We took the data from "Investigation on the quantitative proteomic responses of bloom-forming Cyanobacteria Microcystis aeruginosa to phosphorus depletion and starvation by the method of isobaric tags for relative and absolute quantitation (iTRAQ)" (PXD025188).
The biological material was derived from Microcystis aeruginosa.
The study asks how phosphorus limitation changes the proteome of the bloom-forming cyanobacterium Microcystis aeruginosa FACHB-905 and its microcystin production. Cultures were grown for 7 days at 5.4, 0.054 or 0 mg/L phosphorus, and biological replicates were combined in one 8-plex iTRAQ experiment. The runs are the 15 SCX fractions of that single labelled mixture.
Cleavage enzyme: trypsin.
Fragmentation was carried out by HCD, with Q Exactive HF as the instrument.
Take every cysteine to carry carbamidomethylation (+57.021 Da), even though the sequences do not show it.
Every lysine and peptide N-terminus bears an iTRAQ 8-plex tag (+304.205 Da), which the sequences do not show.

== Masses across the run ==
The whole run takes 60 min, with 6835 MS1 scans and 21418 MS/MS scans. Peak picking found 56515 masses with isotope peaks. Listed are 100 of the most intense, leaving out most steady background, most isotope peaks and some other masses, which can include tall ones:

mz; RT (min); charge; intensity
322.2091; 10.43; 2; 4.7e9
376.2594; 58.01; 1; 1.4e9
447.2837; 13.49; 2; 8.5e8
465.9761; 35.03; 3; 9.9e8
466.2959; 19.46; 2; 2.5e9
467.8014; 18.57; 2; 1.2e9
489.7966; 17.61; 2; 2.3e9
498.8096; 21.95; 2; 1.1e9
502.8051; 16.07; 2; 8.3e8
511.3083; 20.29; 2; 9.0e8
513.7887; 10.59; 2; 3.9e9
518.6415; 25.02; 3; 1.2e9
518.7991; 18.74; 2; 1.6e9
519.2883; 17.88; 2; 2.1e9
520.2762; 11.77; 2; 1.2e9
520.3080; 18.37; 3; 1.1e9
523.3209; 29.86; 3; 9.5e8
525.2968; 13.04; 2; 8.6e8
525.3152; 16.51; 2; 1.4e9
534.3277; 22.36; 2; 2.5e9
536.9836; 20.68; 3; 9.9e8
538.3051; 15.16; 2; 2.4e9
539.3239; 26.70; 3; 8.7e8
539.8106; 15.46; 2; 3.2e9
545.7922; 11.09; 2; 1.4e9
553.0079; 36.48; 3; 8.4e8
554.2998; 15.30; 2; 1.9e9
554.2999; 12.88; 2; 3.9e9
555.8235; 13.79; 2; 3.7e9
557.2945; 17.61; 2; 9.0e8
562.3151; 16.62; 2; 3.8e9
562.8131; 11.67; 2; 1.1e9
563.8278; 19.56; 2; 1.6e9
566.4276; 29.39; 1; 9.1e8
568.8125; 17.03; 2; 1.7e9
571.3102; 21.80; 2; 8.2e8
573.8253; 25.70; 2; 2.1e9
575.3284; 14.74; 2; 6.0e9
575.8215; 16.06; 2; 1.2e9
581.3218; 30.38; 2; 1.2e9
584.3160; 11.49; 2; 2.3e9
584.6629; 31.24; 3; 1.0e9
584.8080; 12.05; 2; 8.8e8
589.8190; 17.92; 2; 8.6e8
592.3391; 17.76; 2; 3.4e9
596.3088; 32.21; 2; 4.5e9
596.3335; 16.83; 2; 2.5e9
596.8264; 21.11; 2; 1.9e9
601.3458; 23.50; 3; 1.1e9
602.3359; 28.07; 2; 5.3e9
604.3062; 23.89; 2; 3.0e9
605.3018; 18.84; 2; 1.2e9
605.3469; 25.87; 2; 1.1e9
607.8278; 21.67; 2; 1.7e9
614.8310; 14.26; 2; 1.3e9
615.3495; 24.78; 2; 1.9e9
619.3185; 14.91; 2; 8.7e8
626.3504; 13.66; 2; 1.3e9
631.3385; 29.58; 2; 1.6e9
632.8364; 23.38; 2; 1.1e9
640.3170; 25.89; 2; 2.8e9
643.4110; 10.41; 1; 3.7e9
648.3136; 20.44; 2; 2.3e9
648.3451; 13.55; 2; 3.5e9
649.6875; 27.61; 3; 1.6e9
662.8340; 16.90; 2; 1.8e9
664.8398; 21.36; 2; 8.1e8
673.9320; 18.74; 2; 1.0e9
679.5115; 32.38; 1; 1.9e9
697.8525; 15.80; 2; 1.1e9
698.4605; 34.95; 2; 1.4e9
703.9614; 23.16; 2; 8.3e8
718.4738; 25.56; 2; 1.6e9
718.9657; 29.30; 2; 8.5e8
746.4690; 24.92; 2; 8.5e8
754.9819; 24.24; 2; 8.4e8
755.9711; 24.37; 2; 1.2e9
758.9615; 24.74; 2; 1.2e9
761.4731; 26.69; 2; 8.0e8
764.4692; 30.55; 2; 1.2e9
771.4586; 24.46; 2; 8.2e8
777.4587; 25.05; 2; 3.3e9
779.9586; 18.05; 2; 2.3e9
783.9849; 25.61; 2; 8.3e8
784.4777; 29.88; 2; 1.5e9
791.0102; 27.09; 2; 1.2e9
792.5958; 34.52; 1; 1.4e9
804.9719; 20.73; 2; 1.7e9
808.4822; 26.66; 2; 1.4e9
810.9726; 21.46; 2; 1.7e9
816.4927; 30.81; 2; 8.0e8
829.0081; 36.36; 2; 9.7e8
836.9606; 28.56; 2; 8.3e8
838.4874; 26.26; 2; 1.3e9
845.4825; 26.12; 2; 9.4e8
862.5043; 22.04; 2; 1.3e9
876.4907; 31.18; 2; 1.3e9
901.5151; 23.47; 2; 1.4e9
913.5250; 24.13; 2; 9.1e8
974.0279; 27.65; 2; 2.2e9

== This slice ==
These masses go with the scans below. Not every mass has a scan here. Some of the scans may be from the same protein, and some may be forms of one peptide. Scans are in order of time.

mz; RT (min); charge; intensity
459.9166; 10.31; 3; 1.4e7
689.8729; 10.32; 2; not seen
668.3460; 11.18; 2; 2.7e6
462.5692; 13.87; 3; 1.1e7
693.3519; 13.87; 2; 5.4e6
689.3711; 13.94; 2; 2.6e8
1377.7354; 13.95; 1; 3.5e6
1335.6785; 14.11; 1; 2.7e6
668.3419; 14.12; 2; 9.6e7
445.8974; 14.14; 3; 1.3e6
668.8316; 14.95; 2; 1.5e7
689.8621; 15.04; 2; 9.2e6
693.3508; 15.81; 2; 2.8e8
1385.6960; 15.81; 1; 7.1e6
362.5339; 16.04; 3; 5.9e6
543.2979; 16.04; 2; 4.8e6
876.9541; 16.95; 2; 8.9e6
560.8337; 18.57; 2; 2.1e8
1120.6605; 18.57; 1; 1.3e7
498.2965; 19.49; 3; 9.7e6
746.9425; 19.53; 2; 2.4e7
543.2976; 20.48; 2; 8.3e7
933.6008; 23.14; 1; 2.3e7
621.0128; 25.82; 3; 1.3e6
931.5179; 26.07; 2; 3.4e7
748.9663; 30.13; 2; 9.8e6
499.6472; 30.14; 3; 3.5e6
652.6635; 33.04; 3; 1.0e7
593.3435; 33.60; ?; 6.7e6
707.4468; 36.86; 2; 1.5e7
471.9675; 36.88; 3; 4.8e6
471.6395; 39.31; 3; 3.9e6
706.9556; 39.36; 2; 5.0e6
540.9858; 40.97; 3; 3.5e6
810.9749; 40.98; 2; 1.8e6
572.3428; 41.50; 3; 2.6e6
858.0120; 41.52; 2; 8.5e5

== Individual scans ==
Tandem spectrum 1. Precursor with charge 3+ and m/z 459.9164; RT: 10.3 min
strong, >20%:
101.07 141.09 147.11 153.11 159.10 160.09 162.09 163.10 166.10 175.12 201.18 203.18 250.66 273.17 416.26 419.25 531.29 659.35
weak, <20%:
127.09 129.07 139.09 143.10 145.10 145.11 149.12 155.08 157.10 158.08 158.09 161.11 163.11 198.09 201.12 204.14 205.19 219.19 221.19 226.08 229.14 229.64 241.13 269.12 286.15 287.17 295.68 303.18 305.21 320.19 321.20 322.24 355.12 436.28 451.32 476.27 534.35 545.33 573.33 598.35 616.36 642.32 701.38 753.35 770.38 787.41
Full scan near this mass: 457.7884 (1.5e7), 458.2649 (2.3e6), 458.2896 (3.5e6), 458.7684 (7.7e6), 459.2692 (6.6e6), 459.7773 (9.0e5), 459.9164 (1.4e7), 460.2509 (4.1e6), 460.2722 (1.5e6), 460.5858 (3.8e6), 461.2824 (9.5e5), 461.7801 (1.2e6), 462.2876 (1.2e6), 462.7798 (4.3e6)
Explained peaks:
y1 +R: 175.12
y2 +Q: 303.18
y3 +L: 416.26
y4 +D: 531.29
y5 +Q: 659.35
y6 +Q: 787.41
b1 +N: 419.25
y1-NH3: 158.09
y2-NH3: 286.15
y5-NH3: 642.32
y6-NH3: 770.38
b3-H2O: 573.33
b4-H2O: 701.38
Q immonium: 101.07
Call: NTAQQDLQR 0.99
From: Chloroplastic outer envelope membrane protein homolog (MAE_39210, B0JQ19)

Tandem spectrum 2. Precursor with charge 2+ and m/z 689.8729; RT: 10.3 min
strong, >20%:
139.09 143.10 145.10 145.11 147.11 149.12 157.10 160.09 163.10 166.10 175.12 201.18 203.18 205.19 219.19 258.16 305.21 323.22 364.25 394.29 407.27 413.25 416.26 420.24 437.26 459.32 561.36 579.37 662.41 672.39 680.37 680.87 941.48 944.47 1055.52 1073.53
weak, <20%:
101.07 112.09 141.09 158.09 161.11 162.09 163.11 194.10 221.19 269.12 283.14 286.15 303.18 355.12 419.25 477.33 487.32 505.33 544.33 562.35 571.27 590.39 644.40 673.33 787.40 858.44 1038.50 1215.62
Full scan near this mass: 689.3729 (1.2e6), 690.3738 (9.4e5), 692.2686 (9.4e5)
Explained peaks:
y1 +R: 175.12
y2 +Q: 303.18
y3 +L: 416.26
y6 +QQD: 787.40
y7 +A: 858.44
b1 +N: 419.25
y1-NH3: 158.09
y2-NH3: 286.15
y8-H2O: 941.48
b6-H2O: 944.47
precursor-H2O²⁺: 680.37
precursor-NH3²⁺: 680.87
Q immonium: 101.07
R-NH3 immonium: 112.09
Call: NTAQQDLQR with an M+1 precursor 0.99
From: Chloroplastic outer envelope membrane protein homolog (MAE_39210, B0JQ19)

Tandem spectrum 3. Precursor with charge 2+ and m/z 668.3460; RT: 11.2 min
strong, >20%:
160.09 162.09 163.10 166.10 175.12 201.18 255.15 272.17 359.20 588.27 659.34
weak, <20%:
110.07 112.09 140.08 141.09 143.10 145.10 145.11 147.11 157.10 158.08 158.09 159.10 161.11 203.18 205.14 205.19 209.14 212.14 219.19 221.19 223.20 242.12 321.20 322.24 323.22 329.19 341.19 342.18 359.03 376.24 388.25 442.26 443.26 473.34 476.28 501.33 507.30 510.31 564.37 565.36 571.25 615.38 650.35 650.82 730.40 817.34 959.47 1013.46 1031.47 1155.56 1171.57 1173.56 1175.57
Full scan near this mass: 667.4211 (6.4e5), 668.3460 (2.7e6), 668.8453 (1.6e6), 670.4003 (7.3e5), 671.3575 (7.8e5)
Explained peaks:
y1 +R: 175.12
y2 +P: 272.17
y3 +S: 359.20
y5 +ND: 588.27
y7 +ND: 817.34
y1-NH3: 158.09
y2-NH3: 255.15
y3-H2O: 341.19
y3-NH3: 342.18
y5-NH3: 571.25
b2-H2O: 501.33
b3-H2O: 615.38
b4-H2O: 730.40
b6-H2O: 959.47
precursor-H2O²⁺: 659.34
R-NH3 immonium: 112.09
Call: TLNDNDSPR 0.90
From: Chloroplastic outer envelope membrane protein homolog (MAE_39210, B0JQ19)

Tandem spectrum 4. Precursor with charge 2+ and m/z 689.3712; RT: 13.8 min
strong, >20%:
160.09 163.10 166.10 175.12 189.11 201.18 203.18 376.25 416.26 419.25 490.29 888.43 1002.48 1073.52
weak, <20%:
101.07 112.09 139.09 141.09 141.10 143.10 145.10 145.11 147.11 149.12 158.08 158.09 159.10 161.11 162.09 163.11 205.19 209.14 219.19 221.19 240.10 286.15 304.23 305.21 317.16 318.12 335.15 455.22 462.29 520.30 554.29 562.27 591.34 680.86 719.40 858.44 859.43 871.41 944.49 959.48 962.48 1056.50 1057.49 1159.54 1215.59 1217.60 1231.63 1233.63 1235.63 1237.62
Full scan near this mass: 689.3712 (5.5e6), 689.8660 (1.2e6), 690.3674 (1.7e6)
Same neutral mass as scan 1, at another charge, but 4 min later. The peaks in common include that scan's b1, y1 and y3.
Explained peaks:
y1 +R: 175.12
y3 +LQ: 416.26
y7: 858.44
y8 +T: 959.48
b1 +N: 419.25
b2 +T: 520.30
b3 +A: 591.34
b4 +Q: 719.40
b6 +QD: 962.48
y1-NH3: 158.09
y2-NH3: 286.15
precursor-NH3²⁺: 680.86
Q immonium: 101.07
R-NH3 immonium: 112.09
Call: NTAQQDLQR 0.99
From: Chloroplastic outer envelope membrane protein homolog (MAE_39210, B0JQ19)

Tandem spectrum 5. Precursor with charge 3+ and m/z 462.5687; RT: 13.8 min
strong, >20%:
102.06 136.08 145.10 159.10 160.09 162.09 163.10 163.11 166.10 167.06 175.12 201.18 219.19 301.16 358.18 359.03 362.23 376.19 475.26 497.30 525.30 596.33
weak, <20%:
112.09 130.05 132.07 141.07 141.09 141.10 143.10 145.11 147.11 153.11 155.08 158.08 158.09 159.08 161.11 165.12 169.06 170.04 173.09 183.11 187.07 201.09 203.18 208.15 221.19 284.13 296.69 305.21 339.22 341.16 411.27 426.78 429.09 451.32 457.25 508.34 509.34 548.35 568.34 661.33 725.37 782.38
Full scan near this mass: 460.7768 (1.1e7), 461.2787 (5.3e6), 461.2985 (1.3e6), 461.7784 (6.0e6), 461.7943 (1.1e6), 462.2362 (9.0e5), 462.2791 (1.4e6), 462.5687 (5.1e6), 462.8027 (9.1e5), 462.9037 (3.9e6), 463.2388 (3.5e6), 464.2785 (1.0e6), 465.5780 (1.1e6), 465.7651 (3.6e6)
Explained peaks:
y1 +R: 175.12
y3²⁺ +SG: 160.09
y4 +G: 376.19
y5 +V: 475.26
y7 +GE: 661.33
b1 +G: 362.23
b2 +Y: 525.30
b3 +A: 596.33
b4 +E: 725.37
b5 +G: 782.38
y1-NH3: 158.09
y3-H2O: 301.16
y4-H2O: 358.18
y5-H2O: 457.25
a2: 497.30
a3: 568.34
E immonium: 102.06
R-NH3 immonium: 112.09
Y immonium: 136.08
intact tag: 305.21
Call: GYAEGEVGSGR 0.99
From: Chloroplastic outer envelope membrane protein homolog (MAE_39210, B0JQ19)

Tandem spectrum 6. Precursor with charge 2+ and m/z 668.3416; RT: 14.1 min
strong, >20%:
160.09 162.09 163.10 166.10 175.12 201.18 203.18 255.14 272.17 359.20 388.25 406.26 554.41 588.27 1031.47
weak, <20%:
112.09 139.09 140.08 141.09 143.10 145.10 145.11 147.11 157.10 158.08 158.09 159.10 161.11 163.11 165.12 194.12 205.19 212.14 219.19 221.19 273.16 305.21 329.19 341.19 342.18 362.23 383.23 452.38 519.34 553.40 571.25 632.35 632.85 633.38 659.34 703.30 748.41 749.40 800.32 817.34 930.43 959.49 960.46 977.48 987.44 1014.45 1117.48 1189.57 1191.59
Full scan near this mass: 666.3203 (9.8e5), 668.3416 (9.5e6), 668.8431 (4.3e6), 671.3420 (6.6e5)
Same precursor as scan 3, but 3 min later. Recurring here: scan 3's y1, y2, y3, y5 and y7.
Explained peaks:
y1 +R: 175.12
y2 +P: 272.17
y3 +S: 359.20
y5 +ND: 588.27
y6 +D: 703.30
y7 +N: 817.34
y8 +L: 930.43
b1 +T: 406.26
b2 +L: 519.34
b3 +N: 633.38
b4 +D: 748.41
b6 +ND: 977.48
y1-NH3: 158.09
y2-NH3: 255.14
y3-H2O: 341.19
y3-NH3: 342.18
y5-NH3: 571.25
y7-NH3: 800.32
b6-NH3: 960.46
precursor-H2O²⁺: 659.34
R-NH3 immonium: 112.09
Call: TLNDNDSPR 0.99
From: Chloroplastic outer envelope membrane protein homolog (MAE_39210, B0JQ19)

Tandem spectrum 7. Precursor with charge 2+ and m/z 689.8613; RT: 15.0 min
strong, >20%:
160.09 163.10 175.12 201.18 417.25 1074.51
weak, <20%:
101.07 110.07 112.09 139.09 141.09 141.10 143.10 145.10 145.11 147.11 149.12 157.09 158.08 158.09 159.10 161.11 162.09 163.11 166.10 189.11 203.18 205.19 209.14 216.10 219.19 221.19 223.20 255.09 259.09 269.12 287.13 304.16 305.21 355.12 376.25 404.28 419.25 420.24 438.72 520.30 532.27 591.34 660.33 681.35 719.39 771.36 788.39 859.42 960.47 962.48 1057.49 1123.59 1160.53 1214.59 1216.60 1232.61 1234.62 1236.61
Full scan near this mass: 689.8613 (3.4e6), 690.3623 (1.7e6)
Relative to scan 4, the neutral mass is about 0.98 Da heavier. Shared peaks include scan 4's b1, b2, b3, b4, b6 and y1. Moved by the same mass: that scan's y3 to 417.25, y7 to 859.42, y8 to 960.47.
Explained peaks:
y1 +R: 175.12
y2 +Q[+0.9840]: 304.16
y3 +L: 417.25
y4 +D: 532.27
y5 +Q: 660.33
y6 +Q: 788.39
y7 +A: 859.42
y8 +T: 960.47
b1 +N: 419.25
b2 +T: 520.30
b3 +A: 591.34
b4 +Q: 719.39
b6 +QD: 962.48
y1-NH3: 158.09
y2-NH3: 287.13
y6-NH3: 771.36
precursor-NH3²⁺: 681.35
Q immonium: 101.07
R-NH3 immonium: 112.09
intact tag: 305.21
Call: NTAQQDLQ[+0.9840]R 0.99
From: Chloroplastic outer envelope membrane protein homolog (MAE_39210, B0JQ19)

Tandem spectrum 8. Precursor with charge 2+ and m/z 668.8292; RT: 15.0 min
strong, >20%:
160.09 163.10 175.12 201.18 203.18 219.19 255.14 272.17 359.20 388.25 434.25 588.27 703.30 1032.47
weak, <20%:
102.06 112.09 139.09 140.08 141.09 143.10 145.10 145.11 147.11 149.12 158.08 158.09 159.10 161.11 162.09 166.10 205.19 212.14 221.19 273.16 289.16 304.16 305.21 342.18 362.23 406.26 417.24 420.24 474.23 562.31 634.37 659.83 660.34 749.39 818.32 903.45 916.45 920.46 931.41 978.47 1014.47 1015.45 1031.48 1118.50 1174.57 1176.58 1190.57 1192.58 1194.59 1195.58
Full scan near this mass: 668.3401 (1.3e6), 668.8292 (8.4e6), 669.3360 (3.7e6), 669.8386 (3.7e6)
Against scan 3, this peptide measures about 0.97 Da heavier. The peaks in common include scan 3's y1, y2, y3 and y5. Shifted by that mass: scan 3's y7 to 818.32.
Explained peaks:
y1 +R: 175.12
y2 +P: 272.17
y3 +S: 359.20
y4 +D: 474.23
y5 +N: 588.27
y6 +D: 703.30
y7 +N[+0.9840]: 818.32
y8 +L: 931.41
b1 +T: 406.26
b3 +LN[+0.9840]: 634.37
b4 +D: 749.39
b6 +ND: 978.47
y1-NH3: 158.09
y2-NH3: 255.14
y3-NH3: 342.18
precursor-H2O²⁺: 659.83
R-NH3 immonium: 112.09
precursor-H2O²⁺ M+1: 660.34
Call: TLN[+0.9840]DNDSPR 0.99
From: Chloroplastic outer envelope membrane protein homolog (MAE_39210, B0JQ19)

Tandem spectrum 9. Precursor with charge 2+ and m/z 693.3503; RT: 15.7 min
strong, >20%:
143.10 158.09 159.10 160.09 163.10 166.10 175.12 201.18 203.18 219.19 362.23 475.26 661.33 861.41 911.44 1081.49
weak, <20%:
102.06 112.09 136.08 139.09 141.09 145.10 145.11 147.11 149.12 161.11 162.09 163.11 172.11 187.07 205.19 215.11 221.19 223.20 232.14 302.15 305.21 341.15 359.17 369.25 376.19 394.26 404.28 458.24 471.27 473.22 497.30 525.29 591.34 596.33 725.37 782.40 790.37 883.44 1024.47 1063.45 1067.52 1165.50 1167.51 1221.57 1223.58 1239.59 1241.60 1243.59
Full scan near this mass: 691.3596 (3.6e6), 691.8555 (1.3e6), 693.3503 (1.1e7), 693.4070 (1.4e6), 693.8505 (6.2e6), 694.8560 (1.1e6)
Same neutral mass as scan 5, in a different charge state, but 2 min later. The peaks in common include scan 5's b2, b3, b4, b5, y1, y4, y5 and y7.
Explained peaks:
y1 +R: 175.12
y2 +G: 232.14
y4 +GS: 376.19
y5 +V: 475.26
y7 +GE: 661.33
y8 +E: 790.37
y9 +A: 861.41
y10 +Y: 1024.47
b1 +G: 362.23
b2 +Y: 525.29
b3 +A: 596.33
b4 +E: 725.37
b5 +G: 782.40
b6 +E: 911.44
b8 +VG: 1067.52
y1-NH3: 158.09
y2-NH3: 215.11
y3-NH3: 302.15
y4-NH3: 359.17
y5-NH3: 458.24
a2: 497.30
a6: 883.44
E immonium: 102.06
R-NH3 immonium: 112.09
Y immonium: 136.08
Call: GYAEGEVGSGR 0.99
From: Chloroplastic outer envelope membrane protein homolog (MAE_39210, B0JQ19)

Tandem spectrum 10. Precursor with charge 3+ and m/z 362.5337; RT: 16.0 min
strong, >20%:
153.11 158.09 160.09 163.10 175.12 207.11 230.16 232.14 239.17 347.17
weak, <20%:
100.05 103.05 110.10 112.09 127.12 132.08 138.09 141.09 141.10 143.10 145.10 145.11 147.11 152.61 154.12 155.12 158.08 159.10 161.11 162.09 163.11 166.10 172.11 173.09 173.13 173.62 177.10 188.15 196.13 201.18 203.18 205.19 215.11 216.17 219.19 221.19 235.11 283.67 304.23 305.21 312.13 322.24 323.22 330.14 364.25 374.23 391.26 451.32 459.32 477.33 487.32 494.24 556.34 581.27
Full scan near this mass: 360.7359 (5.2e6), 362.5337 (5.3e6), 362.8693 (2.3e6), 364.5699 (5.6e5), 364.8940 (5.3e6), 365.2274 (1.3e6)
Explained peaks:
y1 +R: 175.12
y2 +G: 232.14
y3 +D: 347.17
y4 +F: 494.24
y5 +S: 581.27
y1-NH3: 158.09
y2-NH3: 215.11
y3-NH3: 330.14
b2-H2O: 487.32
a1: 364.25
a2: 477.33
R-NH3 immonium: 112.09
Call: SISFDGR 0.99
From: Polyribonucleotide nucleotidyltransferase (pnp, B0JYC3)

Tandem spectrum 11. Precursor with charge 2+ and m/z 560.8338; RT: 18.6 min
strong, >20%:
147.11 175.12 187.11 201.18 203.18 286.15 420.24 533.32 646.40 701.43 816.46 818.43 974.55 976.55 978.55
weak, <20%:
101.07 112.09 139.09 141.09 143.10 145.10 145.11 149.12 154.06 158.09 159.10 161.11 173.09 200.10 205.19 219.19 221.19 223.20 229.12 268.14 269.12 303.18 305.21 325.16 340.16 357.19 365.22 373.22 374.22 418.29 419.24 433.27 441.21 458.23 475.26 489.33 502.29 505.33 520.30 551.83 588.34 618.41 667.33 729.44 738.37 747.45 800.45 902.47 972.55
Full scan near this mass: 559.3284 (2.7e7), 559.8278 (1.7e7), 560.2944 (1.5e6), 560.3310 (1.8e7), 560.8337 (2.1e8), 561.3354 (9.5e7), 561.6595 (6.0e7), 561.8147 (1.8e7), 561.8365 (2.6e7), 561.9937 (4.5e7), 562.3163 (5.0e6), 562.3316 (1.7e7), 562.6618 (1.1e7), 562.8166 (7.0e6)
Explained peaks:
y1 +R: 175.12
y2 +Q: 303.18
y3 +A: 374.22
y4 +T: 475.26
y5 +I: 588.34
y6 +L: 701.43
b1 +D: 420.24
b2 +L: 533.32
b3 +I: 646.40
b4 +T: 747.45
y1-NH3: 158.09
y2-NH3: 286.15
y3-NH3: 357.19
y4-NH3: 458.23
b4-H2O: 729.44
a2: 505.33
a3: 618.41
precursor-H2O²⁺: 551.83
internal-TA: 173.09
internal-AQ: 200.10
Q immonium: 101.07
R-NH3 immonium: 112.09
Call: DLITAQR 0.95
From: Polyribonucleotide nucleotidyltransferase (pnp, B0JYC3)

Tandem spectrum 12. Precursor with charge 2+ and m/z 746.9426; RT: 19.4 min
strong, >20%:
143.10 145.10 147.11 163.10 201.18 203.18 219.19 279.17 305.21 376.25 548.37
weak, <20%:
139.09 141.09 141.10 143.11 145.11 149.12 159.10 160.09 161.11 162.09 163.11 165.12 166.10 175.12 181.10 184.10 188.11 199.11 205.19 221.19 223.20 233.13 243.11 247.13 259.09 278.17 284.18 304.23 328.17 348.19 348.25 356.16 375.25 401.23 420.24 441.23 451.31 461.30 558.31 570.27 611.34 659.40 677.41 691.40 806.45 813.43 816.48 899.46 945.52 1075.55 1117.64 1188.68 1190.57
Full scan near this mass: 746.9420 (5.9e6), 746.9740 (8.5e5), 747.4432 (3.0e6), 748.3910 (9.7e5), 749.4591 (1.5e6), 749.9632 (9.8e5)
Explained peaks:
y1 +K: 451.31
y2 +P: 548.37
y3 +E: 677.41
y4 +E: 806.45
y7 +PTL: 1117.64
b1 +A: 376.25
b5: 816.48
b6 +E: 945.52
y3-H2O: 659.40
a1: 348.25
internal-PTLEE: 570.27
intact tag: 305.21
Call: APTLEEPK 0.98
From: Polyribonucleotide nucleotidyltransferase (pnp, B0JYC3)

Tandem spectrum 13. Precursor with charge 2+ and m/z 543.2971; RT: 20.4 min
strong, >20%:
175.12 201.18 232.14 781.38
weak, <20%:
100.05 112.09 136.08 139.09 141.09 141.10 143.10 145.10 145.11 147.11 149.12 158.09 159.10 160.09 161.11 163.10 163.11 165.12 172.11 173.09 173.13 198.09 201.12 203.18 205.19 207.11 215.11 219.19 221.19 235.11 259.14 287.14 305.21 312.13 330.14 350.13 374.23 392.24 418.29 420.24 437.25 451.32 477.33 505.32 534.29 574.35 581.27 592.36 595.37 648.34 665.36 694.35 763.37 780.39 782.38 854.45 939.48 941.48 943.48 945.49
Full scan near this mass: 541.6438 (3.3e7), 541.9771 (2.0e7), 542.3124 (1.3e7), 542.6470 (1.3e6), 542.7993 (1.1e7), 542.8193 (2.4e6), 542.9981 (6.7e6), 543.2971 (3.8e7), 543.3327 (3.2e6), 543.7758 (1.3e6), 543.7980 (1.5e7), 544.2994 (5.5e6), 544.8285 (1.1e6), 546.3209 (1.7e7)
Same neutral mass as scan 10, in a different charge state, but 4 min later. The peaks in common include scan 10's y1, y2 and y5.
Explained peaks:
y1 +R: 175.12
y2 +G: 232.14
y5 +SFD: 581.27
y6 +I: 694.35
b1 +S: 392.24
b2 +I: 505.32
b3 +S: 592.36
b5 +FD: 854.45
y1-NH3: 158.09
y2-NH3: 215.11
y3-NH3: 330.14
b3-H2O: 574.35
a2: 477.33
precursor-H2O²⁺: 534.29
internal-IS-CO: 173.13
internal-IS: 201.12
internal-SF-CO: 207.11
internal-SF: 235.11
internal-SFD: 350.13
R-NH3 immonium: 112.09
Call: SISFDGR 0.95
From: Polyribonucleotide nucleotidyltransferase (pnp, B0JYC3)

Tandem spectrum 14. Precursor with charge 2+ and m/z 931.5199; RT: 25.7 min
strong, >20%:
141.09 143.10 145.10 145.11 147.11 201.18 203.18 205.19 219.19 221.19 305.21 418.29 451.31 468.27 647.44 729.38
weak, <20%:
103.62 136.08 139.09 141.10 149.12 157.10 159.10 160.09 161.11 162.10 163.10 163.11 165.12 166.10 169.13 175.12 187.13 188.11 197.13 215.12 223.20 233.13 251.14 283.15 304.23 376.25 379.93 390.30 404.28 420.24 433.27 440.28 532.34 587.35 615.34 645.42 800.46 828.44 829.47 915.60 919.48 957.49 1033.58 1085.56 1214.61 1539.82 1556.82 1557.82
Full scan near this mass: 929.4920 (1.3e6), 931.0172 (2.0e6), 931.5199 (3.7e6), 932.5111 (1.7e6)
Explained peaks:
y1 +K: 451.31
y3 +PV: 647.44
y6 +EQE: 1033.58
b1 +Y: 468.27
b2 +F: 615.34
b3 +N: 729.38
b4 +V: 828.44
b5 +E: 957.49
b6 +Q: 1085.56
b7 +E: 1214.61
a1: 440.28
a2: 587.35
a4: 800.46
Y immonium: 136.08
intact tag: 305.21
Call: YFNVEQEPVK with an M+1 precursor 0.99
From: Chloroplastic outer envelope membrane protein homolog (MAE_39210, B0JQ19)

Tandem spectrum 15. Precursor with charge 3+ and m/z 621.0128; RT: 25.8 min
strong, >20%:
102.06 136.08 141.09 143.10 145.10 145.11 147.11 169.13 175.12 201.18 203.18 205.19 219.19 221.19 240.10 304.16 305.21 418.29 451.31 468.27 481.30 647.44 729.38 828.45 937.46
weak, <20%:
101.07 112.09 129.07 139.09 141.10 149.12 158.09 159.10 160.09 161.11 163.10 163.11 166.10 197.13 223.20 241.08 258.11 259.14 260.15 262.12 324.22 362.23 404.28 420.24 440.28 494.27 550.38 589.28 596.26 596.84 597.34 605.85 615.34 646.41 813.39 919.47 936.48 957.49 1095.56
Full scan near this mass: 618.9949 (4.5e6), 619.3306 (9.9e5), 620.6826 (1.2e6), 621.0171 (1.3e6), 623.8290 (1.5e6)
Explained peaks:
y1 +K: 451.31
y2 +V: 550.38
y3 +P: 647.44
y3²⁺: 324.22
b1 +Y: 468.27
b2 +F: 615.34
b3 +N: 729.38
b4 +V: 828.45
b5 +E: 957.49
a1: 440.28
Q immonium: 101.07
E immonium: 102.06
Y immonium: 136.08
intact tag: 305.21
Call: YFNVEQEPVK 0.98
From: Chloroplastic outer envelope membrane protein homolog (MAE_39210, B0JQ19)

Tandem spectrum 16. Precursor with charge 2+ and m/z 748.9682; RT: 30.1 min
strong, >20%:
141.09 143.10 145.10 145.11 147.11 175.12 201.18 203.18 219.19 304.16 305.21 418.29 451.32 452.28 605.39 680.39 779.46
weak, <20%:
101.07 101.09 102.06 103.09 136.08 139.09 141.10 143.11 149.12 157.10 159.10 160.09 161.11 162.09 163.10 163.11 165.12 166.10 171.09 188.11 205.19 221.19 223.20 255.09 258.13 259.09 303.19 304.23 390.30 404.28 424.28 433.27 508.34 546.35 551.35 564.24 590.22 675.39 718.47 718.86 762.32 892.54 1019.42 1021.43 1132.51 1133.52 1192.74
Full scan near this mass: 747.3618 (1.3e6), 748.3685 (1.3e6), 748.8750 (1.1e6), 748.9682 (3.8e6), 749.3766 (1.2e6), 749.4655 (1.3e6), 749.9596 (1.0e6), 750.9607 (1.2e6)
Explained peaks:
y1 +K: 451.32
y2 +G: 508.34
y3 +P: 605.39
y4 +L: 718.47
b1 +F: 452.28
b2 +V: 551.35
b3 +E: 680.39
b4 +V: 779.46
b5 +L: 892.54
a1: 424.28
E immonium: 102.06
intact tag: 305.21
Call: FVEVLPGK 0.99
From: Polyribonucleotide nucleotidyltransferase (pnp, B0JYC3)

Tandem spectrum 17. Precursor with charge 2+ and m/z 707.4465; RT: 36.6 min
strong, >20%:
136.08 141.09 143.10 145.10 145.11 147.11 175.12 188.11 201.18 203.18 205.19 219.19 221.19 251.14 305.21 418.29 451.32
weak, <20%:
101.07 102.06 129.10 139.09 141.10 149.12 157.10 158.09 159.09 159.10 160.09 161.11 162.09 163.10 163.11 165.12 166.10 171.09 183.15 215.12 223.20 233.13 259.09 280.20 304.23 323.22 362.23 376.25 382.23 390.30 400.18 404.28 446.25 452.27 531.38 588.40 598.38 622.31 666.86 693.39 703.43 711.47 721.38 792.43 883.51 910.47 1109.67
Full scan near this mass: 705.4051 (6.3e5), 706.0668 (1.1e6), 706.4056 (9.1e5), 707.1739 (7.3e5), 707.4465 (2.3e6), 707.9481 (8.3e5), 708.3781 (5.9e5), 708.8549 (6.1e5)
Explained peaks:
y1 +K: 451.32
y2 +F: 598.38
y3 +L: 711.47
y5 +GN[+0.9840]: 883.51
b1 +L: 418.29
b2 +I: 531.38
b3 +G: 588.40
b4 +N[+0.9840]: 703.43
a1: 390.30
intact tag: 305.21
Call: LIGN[+0.9840]LFK 0.99
From: Polyribonucleotide nucleotidyltransferase (pnp, B0JYC3)

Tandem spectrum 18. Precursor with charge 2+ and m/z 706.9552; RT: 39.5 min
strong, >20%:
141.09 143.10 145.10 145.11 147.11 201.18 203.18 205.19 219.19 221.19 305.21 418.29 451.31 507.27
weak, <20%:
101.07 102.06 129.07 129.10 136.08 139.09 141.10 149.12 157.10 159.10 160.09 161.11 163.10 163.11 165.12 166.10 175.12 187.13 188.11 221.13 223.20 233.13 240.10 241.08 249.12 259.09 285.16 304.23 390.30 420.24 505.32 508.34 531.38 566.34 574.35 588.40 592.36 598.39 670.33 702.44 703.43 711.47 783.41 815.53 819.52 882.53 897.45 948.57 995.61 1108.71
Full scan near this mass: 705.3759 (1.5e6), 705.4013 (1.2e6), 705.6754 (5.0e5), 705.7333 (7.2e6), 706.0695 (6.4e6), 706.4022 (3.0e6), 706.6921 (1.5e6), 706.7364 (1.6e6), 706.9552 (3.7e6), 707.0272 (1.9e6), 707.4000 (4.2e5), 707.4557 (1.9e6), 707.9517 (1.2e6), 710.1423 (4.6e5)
Relative to scan 17, this peptide measures about 0.98 Da lighter. The peaks in common include scan 17's b1, b2, b3, y1, y2 and y3. Shifted by that mass: scan 17's b4 to 702.44, y5 to 882.53.
Explained peaks:
y1 +K: 451.31
y2 +F: 598.39
y3 +L: 711.47
y5 +GN: 882.53
y6 +I: 995.61
b1 +L: 418.29
b2 +I: 531.38
b3 +G: 588.40
b4 +N: 702.44
b5 +L: 815.53
a1: 390.30
internal-IGN: 285.16
intact tag: 305.21
Call: LIGNLFK 0.98
From: Polyribonucleotide nucleotidyltransferase (pnp, B0JYC3)

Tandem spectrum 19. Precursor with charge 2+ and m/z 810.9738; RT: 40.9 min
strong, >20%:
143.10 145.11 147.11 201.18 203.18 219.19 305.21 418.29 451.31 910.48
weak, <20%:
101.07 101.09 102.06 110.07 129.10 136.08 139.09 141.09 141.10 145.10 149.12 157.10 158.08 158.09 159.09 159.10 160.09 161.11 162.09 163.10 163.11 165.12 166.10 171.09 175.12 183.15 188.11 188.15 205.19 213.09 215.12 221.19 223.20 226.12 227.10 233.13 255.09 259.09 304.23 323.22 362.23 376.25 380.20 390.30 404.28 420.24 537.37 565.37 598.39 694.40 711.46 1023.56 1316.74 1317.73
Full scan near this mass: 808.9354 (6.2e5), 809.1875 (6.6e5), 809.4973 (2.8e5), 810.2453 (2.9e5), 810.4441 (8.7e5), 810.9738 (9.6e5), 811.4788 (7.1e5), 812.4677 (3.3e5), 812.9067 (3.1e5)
Explained peaks:
y1 +K: 451.31
y2 +F: 598.39
y3 +I: 711.46
b1 +L: 418.29
b2 +F: 565.37
b3 +E: 694.40
b5 +TD: 910.48
b6 +I: 1023.56
a1: 390.30
a2: 537.37
E immonium: 102.06
intact tag: 305.21
Call: LFETDIFK 0.99
From: Chloroplastic outer envelope membrane protein homolog (MAE_39210, B0JQ19)

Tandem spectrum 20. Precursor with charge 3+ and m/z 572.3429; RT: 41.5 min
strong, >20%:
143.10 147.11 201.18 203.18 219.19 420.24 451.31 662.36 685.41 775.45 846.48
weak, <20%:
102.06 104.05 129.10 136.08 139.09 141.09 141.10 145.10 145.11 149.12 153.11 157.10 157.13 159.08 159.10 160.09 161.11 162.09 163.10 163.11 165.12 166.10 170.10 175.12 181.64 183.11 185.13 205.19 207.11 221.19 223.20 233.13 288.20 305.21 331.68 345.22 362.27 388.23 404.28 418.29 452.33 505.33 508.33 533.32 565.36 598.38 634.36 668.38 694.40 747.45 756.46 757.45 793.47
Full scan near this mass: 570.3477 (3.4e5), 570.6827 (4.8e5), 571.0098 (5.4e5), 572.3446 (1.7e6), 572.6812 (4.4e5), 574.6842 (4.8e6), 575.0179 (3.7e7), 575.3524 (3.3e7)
Explained peaks:
y1 +K: 451.31
y2 +F: 598.38
y3 +S: 685.41
b1 +D: 420.24
b2 +L: 533.32
b3 +E: 662.36
b4 +L: 775.45
b5 +A: 846.48
y3-NH3: 668.38
a2: 505.33
a3: 634.36
a4: 747.45
internal-AS: 159.08
E immonium: 102.06
intact tag: 305.21
Call: DLELAIASFK 0.99
From: Putative 8-amino-7-oxononanoate synthase (bioF, B0JQZ0)

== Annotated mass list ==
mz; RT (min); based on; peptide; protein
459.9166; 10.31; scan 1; NTAQQDLQR; Chloroplastic outer envelope membrane protein homolog (B0JQ19)
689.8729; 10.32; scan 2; NTAQQDLQR with an M+1 precursor; Chloroplastic outer envelope membrane protein homolog (B0JQ19)
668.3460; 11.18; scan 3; TLNDNDSPR; Chloroplastic outer envelope membrane protein homolog (B0JQ19)
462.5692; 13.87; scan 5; GYAEGEVGSGR; Chloroplastic outer envelope membrane protein homolog (B0JQ19)
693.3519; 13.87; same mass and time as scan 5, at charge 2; GYAEGEVGSGR; Chloroplastic outer envelope membrane protein homolog (B0JQ19)
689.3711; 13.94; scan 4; NTAQQDLQR; Chloroplastic outer envelope membrane protein homolog (B0JQ19)
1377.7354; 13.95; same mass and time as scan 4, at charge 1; NTAQQDLQR; Chloroplastic outer envelope membrane protein homolog (B0JQ19)
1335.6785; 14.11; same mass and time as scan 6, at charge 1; TLNDNDSPR; Chloroplastic outer envelope membrane protein homolog (B0JQ19)
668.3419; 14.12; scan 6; TLNDNDSPR; Chloroplastic outer envelope membrane protein homolog (B0JQ19)
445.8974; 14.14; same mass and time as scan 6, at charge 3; TLNDNDSPR; Chloroplastic outer envelope membrane protein homolog (B0JQ19)
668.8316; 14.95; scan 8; TLN[+0.9840]DNDSPR; Chloroplastic outer envelope membrane protein homolog (B0JQ19)
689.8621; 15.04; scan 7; NTAQQDLQ[+0.9840]R; Chloroplastic outer envelope membrane protein homolog (B0JQ19)
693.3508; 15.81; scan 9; GYAEGEVGSGR; Chloroplastic outer envelope membrane protein homolog (B0JQ19)
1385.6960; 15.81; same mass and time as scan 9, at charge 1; GYAEGEVGSGR; Chloroplastic outer envelope membrane protein homolog (B0JQ19)
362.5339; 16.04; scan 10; SISFDGR; pnp
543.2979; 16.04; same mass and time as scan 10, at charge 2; SISFDGR; pnp
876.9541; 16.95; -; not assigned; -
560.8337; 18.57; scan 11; DLITAQR; pnp
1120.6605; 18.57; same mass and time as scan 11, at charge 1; DLITAQR; pnp
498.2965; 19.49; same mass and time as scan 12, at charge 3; APTLEEPK; pnp
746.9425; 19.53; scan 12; APTLEEPK; pnp
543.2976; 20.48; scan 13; SISFDGR; pnp
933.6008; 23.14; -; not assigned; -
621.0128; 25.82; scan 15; YFNVEQEPVK; Chloroplastic outer envelope membrane protein homolog (B0JQ19)
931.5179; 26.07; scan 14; YFNVEQEPVK with an M+1 precursor; Chloroplastic outer envelope membrane protein homolog (B0JQ19)
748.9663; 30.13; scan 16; FVEVLPGK; pnp
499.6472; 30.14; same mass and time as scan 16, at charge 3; FVEVLPGK; pnp
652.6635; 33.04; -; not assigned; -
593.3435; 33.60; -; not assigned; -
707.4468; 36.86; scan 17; LIGN[+0.9840]LFK; pnp
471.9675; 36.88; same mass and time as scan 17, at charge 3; LIGN[+0.9840]LFK; pnp
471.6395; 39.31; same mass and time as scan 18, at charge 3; LIGNLFK; pnp
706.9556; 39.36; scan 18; LIGNLFK; pnp
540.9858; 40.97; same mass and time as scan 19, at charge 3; LFETDIFK; Chloroplastic outer envelope membrane protein homolog (B0JQ19)
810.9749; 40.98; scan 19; LFETDIFK; Chloroplastic outer envelope membrane protein homolog (B0JQ19)
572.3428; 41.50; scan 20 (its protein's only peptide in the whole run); DLELAIASFK; bioF (rests on one peptide)
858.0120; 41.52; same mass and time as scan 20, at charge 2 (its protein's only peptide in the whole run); DLELAIASFK; bioF (rests on one peptide)

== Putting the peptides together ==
- Scans 1, 2, 3, 4, 5, 6, 7, 8, 9, 14, 15 and 19: 5 peptides of Chloroplastic outer envelope membrane protein homolog (MAE_39210, B0JQ19). These scans cover residues 223-232, 255-263, 384-392, 523-530 and 564-574 of its 661 residues.
- Scans 10, 11, 12, 13, 16, 17 and 18: 5 peptides of Polyribonucleotide nucleotidyltransferase (pnp, B0JYC3). These scans cover residues 7-13, 212-218, 292-306 and 648-655 of its 717 residues.